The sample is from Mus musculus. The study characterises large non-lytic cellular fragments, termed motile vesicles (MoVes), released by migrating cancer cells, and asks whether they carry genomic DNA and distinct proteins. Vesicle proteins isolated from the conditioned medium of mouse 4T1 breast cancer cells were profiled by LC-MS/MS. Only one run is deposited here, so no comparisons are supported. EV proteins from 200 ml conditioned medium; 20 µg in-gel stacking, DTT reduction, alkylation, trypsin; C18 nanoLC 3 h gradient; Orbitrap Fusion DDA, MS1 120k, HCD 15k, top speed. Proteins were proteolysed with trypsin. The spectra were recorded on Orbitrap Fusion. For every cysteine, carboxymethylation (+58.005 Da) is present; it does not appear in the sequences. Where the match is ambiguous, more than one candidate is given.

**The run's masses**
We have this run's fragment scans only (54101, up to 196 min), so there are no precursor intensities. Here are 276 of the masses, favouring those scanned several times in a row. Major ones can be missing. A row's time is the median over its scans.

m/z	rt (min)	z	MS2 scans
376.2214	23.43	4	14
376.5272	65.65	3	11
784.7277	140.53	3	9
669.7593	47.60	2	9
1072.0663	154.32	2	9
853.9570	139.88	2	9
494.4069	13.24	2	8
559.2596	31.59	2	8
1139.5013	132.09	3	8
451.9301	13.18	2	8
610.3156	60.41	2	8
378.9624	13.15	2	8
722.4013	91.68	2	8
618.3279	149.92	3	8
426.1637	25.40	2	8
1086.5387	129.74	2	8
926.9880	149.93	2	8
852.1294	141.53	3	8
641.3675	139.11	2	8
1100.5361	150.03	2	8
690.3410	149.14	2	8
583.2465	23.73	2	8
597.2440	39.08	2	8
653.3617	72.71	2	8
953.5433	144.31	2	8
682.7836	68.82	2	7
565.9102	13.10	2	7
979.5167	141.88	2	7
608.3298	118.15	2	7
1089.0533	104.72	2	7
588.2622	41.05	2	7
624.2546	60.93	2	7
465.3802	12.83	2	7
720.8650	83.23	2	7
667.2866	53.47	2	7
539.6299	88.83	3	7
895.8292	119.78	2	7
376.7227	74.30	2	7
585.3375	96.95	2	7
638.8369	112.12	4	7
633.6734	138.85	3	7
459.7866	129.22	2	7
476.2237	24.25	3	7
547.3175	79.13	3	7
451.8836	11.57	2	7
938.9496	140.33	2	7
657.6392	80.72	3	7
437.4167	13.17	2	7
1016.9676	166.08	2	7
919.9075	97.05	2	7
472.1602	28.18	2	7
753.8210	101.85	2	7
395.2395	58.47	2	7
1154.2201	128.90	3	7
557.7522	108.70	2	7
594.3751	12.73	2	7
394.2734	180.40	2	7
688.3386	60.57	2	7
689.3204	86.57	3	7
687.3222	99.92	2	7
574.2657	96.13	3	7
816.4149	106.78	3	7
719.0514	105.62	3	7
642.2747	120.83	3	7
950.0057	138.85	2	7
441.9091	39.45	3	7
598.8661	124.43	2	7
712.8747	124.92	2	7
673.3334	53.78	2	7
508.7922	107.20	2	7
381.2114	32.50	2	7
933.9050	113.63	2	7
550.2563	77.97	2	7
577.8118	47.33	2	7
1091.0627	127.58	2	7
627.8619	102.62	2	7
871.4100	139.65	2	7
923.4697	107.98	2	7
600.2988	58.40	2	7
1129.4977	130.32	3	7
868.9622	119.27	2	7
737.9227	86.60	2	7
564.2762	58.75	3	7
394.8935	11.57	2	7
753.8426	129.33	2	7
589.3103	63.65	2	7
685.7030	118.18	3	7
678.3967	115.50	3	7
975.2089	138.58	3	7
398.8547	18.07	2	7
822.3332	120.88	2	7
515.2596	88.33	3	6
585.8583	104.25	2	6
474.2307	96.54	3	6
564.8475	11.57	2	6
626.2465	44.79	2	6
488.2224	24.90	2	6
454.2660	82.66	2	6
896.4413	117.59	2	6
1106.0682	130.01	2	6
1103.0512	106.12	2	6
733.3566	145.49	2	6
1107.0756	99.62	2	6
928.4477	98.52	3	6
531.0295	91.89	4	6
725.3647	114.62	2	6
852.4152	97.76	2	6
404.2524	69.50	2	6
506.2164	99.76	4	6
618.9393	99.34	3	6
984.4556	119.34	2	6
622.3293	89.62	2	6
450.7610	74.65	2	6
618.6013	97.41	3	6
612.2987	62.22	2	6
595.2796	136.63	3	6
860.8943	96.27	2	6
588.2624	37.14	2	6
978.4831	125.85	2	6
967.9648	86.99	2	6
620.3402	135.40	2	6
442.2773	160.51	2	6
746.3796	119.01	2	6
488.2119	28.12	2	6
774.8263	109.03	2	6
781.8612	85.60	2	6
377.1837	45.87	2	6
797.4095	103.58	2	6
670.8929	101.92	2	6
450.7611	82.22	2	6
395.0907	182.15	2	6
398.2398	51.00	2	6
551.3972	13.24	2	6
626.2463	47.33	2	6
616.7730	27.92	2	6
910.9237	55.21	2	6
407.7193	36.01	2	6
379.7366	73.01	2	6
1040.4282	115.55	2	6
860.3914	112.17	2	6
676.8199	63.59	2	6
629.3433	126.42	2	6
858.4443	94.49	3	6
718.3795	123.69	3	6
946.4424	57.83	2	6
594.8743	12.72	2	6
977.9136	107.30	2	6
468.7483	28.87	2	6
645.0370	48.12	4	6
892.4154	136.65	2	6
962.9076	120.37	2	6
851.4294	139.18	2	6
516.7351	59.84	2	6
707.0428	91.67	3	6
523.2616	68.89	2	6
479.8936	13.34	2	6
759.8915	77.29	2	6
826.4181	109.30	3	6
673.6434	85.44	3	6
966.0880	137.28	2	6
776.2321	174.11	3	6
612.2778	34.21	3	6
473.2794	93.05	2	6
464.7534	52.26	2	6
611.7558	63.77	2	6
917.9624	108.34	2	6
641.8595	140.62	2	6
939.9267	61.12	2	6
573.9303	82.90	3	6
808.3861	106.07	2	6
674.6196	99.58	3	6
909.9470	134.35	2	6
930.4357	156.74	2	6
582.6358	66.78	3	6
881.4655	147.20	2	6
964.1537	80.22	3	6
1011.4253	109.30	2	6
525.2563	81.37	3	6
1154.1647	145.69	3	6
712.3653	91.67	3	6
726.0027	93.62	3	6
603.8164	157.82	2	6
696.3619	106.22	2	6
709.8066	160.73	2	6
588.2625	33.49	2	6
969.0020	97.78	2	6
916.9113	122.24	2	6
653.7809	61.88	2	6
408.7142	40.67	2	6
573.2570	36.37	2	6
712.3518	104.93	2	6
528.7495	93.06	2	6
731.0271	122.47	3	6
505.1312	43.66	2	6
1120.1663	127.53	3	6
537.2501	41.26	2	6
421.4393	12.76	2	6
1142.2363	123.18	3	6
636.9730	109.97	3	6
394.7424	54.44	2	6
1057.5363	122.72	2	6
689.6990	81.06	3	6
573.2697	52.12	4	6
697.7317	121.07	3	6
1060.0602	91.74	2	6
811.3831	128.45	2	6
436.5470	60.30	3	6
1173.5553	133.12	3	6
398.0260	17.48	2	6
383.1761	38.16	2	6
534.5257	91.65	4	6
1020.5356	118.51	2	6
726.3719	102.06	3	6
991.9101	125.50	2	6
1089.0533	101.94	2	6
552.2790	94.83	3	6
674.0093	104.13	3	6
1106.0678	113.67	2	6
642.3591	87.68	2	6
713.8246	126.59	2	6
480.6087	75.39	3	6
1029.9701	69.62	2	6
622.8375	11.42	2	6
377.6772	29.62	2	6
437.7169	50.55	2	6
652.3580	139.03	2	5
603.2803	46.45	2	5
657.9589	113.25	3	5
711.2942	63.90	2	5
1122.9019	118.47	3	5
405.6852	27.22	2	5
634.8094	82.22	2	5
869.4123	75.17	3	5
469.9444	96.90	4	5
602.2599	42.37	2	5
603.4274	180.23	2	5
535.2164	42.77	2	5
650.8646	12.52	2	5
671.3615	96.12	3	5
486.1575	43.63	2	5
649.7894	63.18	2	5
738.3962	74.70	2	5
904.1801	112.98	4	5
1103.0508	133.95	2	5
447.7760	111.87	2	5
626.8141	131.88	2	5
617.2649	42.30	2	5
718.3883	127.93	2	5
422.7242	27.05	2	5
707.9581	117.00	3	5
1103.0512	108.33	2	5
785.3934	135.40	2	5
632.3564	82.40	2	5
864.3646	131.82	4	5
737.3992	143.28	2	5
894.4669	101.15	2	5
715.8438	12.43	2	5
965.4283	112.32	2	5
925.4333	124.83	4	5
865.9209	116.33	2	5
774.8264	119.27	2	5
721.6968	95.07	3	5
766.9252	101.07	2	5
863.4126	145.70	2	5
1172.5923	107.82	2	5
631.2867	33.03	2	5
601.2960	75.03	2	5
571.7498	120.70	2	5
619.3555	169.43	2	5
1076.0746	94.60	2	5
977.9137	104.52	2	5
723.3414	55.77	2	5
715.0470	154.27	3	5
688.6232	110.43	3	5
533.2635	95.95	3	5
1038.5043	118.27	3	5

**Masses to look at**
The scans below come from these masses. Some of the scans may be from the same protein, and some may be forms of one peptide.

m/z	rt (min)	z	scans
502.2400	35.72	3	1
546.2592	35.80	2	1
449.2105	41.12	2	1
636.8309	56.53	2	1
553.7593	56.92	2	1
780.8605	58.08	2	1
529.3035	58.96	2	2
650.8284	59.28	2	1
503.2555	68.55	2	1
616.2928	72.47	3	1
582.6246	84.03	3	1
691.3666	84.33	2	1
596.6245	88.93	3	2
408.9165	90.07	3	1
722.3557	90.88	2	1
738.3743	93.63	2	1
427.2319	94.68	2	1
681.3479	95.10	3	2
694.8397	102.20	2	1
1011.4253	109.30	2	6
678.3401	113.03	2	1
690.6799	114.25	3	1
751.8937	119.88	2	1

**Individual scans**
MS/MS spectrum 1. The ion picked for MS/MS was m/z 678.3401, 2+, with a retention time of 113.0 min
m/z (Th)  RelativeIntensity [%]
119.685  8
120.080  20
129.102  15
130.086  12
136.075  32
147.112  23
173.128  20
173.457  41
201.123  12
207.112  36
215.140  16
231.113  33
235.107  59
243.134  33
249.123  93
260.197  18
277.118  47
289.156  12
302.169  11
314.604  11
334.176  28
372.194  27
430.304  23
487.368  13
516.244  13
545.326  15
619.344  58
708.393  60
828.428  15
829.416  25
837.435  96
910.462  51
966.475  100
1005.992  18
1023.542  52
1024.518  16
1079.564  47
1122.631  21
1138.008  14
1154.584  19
Assignment: EFLEEYDAVLK
Assignment confidence: high, 99%
Annotated peaks: y8 (966.475), y7 (837.435), a2 (249.123), y6 (708.393), b2 (277.118), y9 (1079.564), internal LE (243.134), immonium Y (136.075), b3-H2O (372.194), y1 (147.112), y4 (430.304), immonium F (120.080), y2 (260.197), internal LE-CO (215.140), y5 (545.326), y1-H2O (129.102), y1-NH3 (130.086)

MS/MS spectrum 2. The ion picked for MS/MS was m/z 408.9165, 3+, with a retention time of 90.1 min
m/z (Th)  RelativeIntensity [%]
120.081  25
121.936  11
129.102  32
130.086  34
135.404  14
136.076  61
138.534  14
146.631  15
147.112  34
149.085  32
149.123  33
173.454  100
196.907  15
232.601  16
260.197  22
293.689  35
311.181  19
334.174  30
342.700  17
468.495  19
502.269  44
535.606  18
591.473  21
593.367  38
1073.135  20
Assignment: not identified

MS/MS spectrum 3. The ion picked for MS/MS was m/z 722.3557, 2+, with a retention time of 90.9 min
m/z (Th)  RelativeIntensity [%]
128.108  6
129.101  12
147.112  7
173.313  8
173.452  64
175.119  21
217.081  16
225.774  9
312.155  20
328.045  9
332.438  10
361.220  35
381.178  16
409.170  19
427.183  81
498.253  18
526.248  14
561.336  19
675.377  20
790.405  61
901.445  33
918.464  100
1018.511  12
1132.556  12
Assignment: no peptide assigned

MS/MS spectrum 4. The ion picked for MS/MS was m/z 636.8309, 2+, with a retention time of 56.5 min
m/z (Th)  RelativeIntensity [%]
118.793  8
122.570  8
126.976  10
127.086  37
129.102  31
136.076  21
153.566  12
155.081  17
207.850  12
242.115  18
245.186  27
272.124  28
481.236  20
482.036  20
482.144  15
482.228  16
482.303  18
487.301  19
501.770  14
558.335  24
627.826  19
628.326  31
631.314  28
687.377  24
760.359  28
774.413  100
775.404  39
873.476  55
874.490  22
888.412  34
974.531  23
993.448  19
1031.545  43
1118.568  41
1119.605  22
Assignment: GPSGTVSEAQLAR
Assignment confidence: high, 99%
Annotated peaks: y7 (774.413), y8 (873.476), y10 (1031.545), y11 (1118.568), a2 (127.086), p-NH3++ (628.326), y6 (687.377), y5 (558.335), y9 (974.531), b6-H2O (481.236), y4 (487.301), p-H2O++ (627.826), b3 (242.115), b2 (155.081)

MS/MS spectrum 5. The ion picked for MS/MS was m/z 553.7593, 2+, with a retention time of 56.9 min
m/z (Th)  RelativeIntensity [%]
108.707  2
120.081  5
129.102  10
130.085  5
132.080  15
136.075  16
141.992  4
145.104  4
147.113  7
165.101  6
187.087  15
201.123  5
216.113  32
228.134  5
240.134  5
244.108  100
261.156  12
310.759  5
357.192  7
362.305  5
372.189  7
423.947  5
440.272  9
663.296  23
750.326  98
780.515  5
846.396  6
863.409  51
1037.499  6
Assignment: GWISGSEENK
Assignment confidence: high, 99%
Annotated peaks: b2 (244.108), y7 (750.326), y8 (863.409), a2 (216.113), y6 (663.296), y2 (261.156), y1-H2O (129.102), y3-H2O (372.189), b3 (357.192), y1 (147.113), internal IS (201.123), y1-NH3 (130.085)

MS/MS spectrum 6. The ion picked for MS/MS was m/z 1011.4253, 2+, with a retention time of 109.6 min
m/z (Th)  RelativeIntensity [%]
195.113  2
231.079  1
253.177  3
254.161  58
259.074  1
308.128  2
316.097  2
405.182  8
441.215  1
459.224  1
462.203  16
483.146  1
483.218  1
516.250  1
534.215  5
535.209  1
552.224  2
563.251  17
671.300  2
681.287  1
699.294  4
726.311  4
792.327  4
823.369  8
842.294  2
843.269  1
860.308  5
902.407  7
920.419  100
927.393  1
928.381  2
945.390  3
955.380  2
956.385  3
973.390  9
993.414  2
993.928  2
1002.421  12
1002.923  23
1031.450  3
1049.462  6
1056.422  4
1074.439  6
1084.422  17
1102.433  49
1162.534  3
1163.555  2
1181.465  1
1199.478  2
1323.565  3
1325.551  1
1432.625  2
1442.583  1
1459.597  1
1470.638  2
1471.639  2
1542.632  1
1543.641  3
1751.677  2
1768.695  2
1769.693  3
Assignment: no reliable match

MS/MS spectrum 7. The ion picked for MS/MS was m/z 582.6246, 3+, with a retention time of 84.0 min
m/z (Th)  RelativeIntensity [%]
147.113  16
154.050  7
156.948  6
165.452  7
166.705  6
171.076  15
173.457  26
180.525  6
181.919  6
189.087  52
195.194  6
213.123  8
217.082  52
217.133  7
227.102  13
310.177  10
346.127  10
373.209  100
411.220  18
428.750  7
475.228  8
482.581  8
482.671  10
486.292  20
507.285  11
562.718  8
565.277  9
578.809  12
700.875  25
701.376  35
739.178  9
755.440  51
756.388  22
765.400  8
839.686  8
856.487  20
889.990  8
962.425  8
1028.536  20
Assignment: SEEPFKEDANLLPEK
Assignment confidence: high, 99%
Annotated peaks: y3 (373.209), b2 (217.082), a2 (189.087), y12++ isotope (701.376), y12++ (700.875), y13-H2O++ (756.388), y9 (1028.536), y4 (486.292), y1 (147.113), internal EP (227.102), y10++ (578.809), b3 (346.127), y13++ (765.400), b8 (962.425)

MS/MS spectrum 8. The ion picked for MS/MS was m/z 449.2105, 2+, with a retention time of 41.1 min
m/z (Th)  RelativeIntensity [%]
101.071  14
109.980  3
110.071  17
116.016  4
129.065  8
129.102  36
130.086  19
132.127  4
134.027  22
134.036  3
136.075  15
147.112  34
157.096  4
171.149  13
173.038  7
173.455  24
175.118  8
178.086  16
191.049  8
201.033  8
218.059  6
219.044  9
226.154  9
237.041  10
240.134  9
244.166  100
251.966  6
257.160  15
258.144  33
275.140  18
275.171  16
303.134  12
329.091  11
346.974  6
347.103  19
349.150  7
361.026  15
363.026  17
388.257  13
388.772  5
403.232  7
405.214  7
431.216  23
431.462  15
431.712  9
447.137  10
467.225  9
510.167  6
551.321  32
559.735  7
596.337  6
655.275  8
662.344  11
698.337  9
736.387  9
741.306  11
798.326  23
Assignment: CGQYIQK
Assignment confidence: high, 99%
Annotated peaks: y1-H2O (129.102), y1 (147.112), y2-NH3 (258.144), y4 (551.321), a1 (134.027), b3 (347.103), y1-NH3 (130.086), y2 (275.171), y2-H2O (257.160), immonium Y (136.075), immonium Q (101.071), y3 (388.257), b3-H2O (329.091), b2 (219.044), a2 (191.049), b2-H2O (201.033), internal GQY (349.150), internal QYI (405.214), b4 (510.167)

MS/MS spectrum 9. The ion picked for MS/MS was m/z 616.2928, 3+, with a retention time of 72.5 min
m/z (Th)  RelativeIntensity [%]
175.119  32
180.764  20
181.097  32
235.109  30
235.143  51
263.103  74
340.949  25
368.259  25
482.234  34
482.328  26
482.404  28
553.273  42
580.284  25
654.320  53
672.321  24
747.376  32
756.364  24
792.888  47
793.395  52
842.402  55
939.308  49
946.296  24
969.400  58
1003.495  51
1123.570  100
Assignment: FDATCKPLASTTQYSR
Assignment confidence: fairly high, 90%
Annotated peaks: y10 (1123.570), b2 (263.103), y7 (842.402), y5 (654.320), y14++ isotope (793.395), y14++ (792.888), y4 (553.273), y1 (175.119), a2 (235.109)

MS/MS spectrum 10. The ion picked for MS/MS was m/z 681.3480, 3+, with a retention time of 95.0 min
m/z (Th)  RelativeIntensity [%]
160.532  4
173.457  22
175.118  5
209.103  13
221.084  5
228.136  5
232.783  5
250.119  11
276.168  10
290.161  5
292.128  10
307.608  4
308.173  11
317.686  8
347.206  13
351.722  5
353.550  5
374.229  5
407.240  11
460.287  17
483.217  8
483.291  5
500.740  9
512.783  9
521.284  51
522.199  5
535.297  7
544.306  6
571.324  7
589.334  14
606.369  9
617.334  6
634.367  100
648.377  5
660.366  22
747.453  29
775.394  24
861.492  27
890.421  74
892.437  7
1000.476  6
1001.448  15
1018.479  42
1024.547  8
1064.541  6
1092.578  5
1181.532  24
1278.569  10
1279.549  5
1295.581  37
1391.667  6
Assignment: HAVVNLINYQDDAELATR
Assignment confidence: high, 99%
Annotated peaks: b6 (634.367), y8 (890.421), b5 (521.284), y9 (1018.479), y11 (1295.581), b7 (747.453), b8 (861.492), y7 (775.394), y10 (1181.532), y6 (660.366), y4 (460.287), y9-NH3 (1001.448), y5 (589.334), b2 (209.103), y3 (347.206), b4 (407.240), b3 (308.173), y11-NH3 (1278.569), internal YQ (292.128), y2 (276.168), a6 (606.369), y9-H2O++ (500.740), b9++ (512.783), b9 (1024.547), b6++ (317.686), y5-H2O (571.324), b6-NH3 (617.334), y9-H2O (1000.476), y12-NH3 (1391.667), b7++ (374.229), b3-H2O (290.161), y1 (175.118), internal NL (228.136)

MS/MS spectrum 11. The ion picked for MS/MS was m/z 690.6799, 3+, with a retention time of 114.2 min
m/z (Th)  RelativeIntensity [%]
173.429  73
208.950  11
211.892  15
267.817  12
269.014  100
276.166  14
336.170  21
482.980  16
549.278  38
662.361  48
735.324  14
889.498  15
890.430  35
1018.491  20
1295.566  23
Assignment: (fo)-HAVVNLINYQDDAELATR
Assignment confidence: low, 40%
Alternatives: none of these - low, 60%
Annotated peaks: b6 (662.361), b5 (549.278), y8 (890.430), y11 (1295.566), b3 (336.170), y9 (1018.491), b8 (889.498), y2 (276.166)

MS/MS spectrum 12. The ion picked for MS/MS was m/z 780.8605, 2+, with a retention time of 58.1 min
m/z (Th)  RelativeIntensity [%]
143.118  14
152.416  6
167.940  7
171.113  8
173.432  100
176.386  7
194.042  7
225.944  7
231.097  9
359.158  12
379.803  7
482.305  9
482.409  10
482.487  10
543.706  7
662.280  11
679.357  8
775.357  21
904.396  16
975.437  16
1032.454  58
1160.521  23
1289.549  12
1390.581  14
Assignment: AVTEQGAELS(fo)NEER
Assignment confidence: fairly high, 85%
Alternatives: none of these - very low, 15%
Annotated peaks: y9 (1032.454), y10 (1160.521), y6 (775.357), y8 (975.437), y7 (904.396), y12 (1390.581), a2 (143.118), internal TEQ (359.158), y11 (1289.549), y5 (662.280), internal TE (231.097), b2 (171.113)

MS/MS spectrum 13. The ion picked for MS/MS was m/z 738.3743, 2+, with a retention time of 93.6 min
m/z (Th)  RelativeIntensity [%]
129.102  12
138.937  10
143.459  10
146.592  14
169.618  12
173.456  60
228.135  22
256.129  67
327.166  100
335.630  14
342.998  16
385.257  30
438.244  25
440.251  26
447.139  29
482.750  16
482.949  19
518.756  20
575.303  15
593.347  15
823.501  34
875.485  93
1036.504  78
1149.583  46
Assignment: (fo)-NLALCPANHAPLR
Assignment confidence: fairly high, 85%
Alternatives: none of these - very low, 15%
Annotated peaks: b3 (327.166), y8 (875.485), y9 (1036.504), b2 (256.129), y10 (1149.583), y3 (385.257), b4 (440.251), y8++ (438.244), a2 (228.135), y9++ (518.756), y5 (593.347), y10++ (575.303)

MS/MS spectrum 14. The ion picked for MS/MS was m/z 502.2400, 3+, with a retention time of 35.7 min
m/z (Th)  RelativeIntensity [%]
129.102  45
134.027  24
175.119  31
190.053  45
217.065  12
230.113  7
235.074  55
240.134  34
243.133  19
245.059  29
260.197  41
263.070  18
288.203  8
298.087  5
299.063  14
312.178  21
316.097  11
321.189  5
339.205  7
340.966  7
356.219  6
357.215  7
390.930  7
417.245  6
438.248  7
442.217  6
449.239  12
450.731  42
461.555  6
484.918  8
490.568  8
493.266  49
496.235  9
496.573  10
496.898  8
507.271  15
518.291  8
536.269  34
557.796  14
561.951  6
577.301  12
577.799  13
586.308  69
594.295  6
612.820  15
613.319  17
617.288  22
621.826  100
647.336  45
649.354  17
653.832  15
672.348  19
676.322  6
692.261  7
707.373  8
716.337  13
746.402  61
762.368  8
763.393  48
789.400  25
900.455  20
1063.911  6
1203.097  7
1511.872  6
Assignment: CTAGTLHNLSHHR
Assignment confidence: high, 99%
Annotated peaks: y11++ (621.826), y10++ (586.308), a2 (235.074), y6 (763.393), y7++ (450.731), y4 (536.269), y1 (175.119), b2-H2O (245.059), a1 (134.027), y2 (312.178), y7 (900.455), y12++ (672.348), b2 (263.070), y5 (649.354), y11-NH3++ (613.319), y8++ (507.271), y11-H2O++ (612.820), y9++ (557.796), y10-NH3++ (577.799), y3 (449.239), y10-H2O++ (577.301), b3-H2O (316.097), p-H2O+++ isotope (496.573), p-H2O+++ (496.235), internal TAG (230.113), y7-NH3++ (442.217)

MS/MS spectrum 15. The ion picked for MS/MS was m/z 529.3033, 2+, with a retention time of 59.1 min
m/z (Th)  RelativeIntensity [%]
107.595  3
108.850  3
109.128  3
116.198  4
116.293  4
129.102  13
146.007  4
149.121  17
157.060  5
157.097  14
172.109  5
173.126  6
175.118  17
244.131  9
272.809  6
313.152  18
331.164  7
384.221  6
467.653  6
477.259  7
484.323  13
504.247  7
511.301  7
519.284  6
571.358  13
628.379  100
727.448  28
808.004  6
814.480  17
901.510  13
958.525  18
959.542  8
Assignment: VGSSVGSPIVR
Assignment confidence: high, 99%
Annotated peaks: y6 (628.379), y7 (727.448), b4-H2O (313.152), y10 (958.525), y1 (175.118), y8 (814.480), b2 (157.097), y5 (571.358), y4 (484.323), y9 (901.510), a2 (129.102), b3 (244.131), b4 (331.164)

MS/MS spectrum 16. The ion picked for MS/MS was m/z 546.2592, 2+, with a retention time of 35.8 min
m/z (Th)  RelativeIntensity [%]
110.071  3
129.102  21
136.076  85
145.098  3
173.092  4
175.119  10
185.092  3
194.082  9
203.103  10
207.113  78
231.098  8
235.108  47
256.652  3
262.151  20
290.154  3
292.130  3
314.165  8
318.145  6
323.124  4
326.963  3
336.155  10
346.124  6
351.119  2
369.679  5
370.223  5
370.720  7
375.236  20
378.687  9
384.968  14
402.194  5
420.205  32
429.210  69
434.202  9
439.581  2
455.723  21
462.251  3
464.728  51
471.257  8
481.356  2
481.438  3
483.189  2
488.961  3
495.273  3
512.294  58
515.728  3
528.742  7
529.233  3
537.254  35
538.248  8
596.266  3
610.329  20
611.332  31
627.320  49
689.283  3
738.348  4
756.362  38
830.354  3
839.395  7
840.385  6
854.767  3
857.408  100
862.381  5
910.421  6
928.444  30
Assignment: YATEDHLSR
Assignment confidence: high, 99%
Annotated peaks: y7 (857.408), immonium Y (136.076), a2 (207.113), y7++ (429.210), y4 (512.294), y8++ (464.728), y5 (627.320), b2 (235.108), y6 (756.362), p-H2O++ (537.254), y7-H2O++ (420.205), y8 (928.444), y8-H2O++ (455.723), y2 (262.151), y3 (375.236), b3 (336.155), internal TE-CO (203.103), y1 (175.119), y6++ (378.687), internal TE (231.098), y5++ (314.165), y7-H2O (839.395), internal TED (346.124), b3-H2O (318.145), y7-NH3 (840.385), y6-H2O++ (369.679), internal AT (173.092), y6-H2O (738.348), internal AT-CO (145.098), immonium H (110.071), y4++ (256.652), y4-NH3 (495.273)

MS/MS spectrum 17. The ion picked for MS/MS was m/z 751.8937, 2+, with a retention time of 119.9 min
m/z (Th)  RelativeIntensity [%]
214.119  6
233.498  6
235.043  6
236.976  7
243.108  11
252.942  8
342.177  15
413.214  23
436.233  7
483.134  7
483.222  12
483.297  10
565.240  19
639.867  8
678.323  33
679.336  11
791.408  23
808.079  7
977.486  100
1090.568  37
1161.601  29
Assignment: VNQAIWLLCTGAR
Assignment confidence: high, 99%
Annotated peaks: y8 (977.486), y9 (1090.568), y6 (678.323), y10 (1161.601), y7 (791.408), b4 (413.214), y5 (565.240), b3 (342.177), internal NQ (243.108), b2 (214.119)

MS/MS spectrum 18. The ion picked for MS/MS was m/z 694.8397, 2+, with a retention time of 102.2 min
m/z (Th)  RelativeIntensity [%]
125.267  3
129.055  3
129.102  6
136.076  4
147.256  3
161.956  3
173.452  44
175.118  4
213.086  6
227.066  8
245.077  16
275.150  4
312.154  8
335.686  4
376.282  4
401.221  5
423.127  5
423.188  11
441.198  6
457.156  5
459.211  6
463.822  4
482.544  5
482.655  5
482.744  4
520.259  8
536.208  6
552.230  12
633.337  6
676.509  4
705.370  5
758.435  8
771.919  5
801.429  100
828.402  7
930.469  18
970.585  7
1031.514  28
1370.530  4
Assignment: EDITEPAICALR
Assignment confidence: high, 99%
Annotated peaks: y7 (801.429), y9 (1031.514), y8 (930.469), b2 (245.077), y4 (520.259), b2-H2O (227.066), b4 (459.211), b4-H2O (441.198), y5 (633.337), y7++ (401.221), y1 (175.118)

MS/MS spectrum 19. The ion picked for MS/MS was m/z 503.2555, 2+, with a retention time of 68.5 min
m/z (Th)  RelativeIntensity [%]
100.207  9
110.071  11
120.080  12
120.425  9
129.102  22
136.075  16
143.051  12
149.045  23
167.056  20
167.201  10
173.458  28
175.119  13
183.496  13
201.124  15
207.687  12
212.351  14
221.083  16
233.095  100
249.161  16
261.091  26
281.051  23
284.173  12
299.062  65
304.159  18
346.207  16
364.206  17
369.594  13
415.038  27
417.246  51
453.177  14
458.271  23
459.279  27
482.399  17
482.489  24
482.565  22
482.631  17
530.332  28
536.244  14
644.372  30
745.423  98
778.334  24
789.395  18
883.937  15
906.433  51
Assignment: VCTNIIER
Assignment confidence: high, 99%
Annotated peaks: a2 (233.095), y6 (745.423), y3 (417.246), y7 (906.433), y5 (644.372), y4 (530.332), b2 (261.091), y2 (304.159), y6-H2O++ (364.206), y1 (175.119)

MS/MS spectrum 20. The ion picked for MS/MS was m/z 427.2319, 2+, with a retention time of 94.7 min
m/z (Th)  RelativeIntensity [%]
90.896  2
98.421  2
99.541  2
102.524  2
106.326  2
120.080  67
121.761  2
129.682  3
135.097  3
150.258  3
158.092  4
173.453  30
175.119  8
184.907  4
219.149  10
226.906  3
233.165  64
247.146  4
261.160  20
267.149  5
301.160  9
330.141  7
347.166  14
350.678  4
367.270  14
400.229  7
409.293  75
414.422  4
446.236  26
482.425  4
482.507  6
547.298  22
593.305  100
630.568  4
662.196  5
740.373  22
Assignment: LFFVGS(fo)R
Assignment confidence: fairly high, 90%
Annotated peaks: y5 (593.305), immonium F (120.080), a2 (233.165), y4 (446.236), y6 (740.373), b2 (261.160), y3 (347.166), internal FV-CO (219.149), y1 (175.119), y3-NH3 (330.141), y1-NH3 (158.092), internal FV (247.146)

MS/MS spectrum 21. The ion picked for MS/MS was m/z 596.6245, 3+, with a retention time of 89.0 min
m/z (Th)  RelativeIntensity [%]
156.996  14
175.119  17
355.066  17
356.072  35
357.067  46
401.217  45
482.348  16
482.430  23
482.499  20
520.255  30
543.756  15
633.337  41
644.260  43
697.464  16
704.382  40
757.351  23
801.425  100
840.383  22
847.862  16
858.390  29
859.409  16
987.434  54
Compared with scan 18, the neutral mass is about 399.19 Da heavier. The peaks in common include that scan's y1, y4, y5, y7 and y7++. Shifted by that mass: that scan's b2 to 644.260 (b6 here), b4 to 858.390 (b8 here).
Assignment: AGDREDITEPAICALR
Assignment confidence: high, 99%
Annotated peaks: y7 (801.425), b9 (987.434), y7++ (401.217), b6 (644.260), y5 (633.337), y6 (704.382), y4 (520.255), b8 (858.390), b7 (757.351), b8-H2O (840.383), y1 (175.119)

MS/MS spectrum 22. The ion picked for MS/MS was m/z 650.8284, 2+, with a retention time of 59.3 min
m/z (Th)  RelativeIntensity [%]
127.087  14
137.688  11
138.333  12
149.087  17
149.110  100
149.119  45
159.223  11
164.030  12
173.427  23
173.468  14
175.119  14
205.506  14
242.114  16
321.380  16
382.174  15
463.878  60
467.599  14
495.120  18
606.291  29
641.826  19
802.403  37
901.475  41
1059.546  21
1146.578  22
Assignment: GPSGTVS(fo)EAQLAR
Assignment confidence: very low, 35%
Alternatives: none of these - medium, 65%
Annotated peaks: y8 (901.475), y7 (802.403), y11 (1146.578), y10 (1059.546), p-H2O++ (641.826), b3 (242.114), b5-H2O (382.174), a2 (127.087), y1 (175.119)

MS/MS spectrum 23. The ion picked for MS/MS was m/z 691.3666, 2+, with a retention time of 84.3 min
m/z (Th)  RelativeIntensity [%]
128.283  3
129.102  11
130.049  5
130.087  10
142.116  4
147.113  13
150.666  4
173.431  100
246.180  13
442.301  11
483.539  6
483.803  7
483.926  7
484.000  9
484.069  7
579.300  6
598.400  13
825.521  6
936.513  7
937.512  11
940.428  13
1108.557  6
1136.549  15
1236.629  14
Assignment: (pyro)-QLCGNNIRPVVK
Assignment confidence: high, 99%
Annotated peaks: b10 (1136.549), y2 (246.180), b8 (940.428), y1 (147.113), y5 (598.400), y4 (442.301), y1-H2O (129.102), y1-NH3 (130.087), y10++ (579.300), y7 (825.521), a10 (1108.557)

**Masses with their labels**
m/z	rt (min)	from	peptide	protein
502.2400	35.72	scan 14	CTAGTLHNLSHHR	Ctnnb1
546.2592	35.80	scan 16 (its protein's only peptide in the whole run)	YATEDHLSR	Tm4sf1 (rests on one peptide)
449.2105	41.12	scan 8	CGQYIQK	Myof
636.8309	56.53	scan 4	GPSGTVSEAQLAR	Myof
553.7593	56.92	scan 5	GWISGSEENK	Myof
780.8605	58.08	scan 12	AVTEQGAELS(fo)NEER	Ywhaq
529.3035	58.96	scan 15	VGSSVGSPIVR	Tmem79
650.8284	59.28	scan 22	GPSGTVS(fo)EAQLAR (only a guess)	Myof, if the peptide is right
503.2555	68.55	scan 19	VCTNIIER	Myof
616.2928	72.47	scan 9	FDATCKPLASTTQYSR	Myof
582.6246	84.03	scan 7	SEEPFKEDANLLPEK	Tmem79
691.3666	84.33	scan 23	(pyro)-QLCGNNIRPVVK	Myof
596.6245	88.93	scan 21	AGDREDITEPAICALR	Ctnnb1
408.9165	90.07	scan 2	unassigned	-
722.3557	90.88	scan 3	unassigned	-
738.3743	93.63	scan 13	(fo)-NLALCPANHAPLR	Ctnnb1
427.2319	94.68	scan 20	LFFVGS(fo)R	Slc7a5 (or a close relative)
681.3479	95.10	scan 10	HAVVNLINYQDDAELATR	Ctnnb1
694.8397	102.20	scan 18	EDITEPAICALR	Ctnnb1
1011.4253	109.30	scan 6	unassigned	-
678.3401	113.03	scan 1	EFLEEYDAVLK	Slc39a10
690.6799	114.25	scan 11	(fo)-HAVVNLINYQDDAELATR (only a guess)	Ctnnb1, if the peptide is right
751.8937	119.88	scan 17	VNQAIWLLCTGAR	Rps5

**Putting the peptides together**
- Scans 4, 5, 8, 9, 19 and 23: 6 peptides of Myoferlin (Myof, Q69ZN7). These scans cover residues 168-180, 210-221, 408-415, 593-608, 1454-1460 and 1806-1815 of its 2048 residues. Scan 22 may belong here too.
- Scans 7 and 15: 2 peptides of Transmembrane protein 79 (Tmem79, Q9D709). These scans cover residues 46-56 and 107-121 of its 391 residues.
- Scans 10, 13, 14, 18 and 21: 5 peptides of Catenin beta-1 (Ctnnb1, Q02248). These scans cover residues 134-151, 213-225, 454-469 and 516-528 of its 781 residues. Scan 11 may belong here too.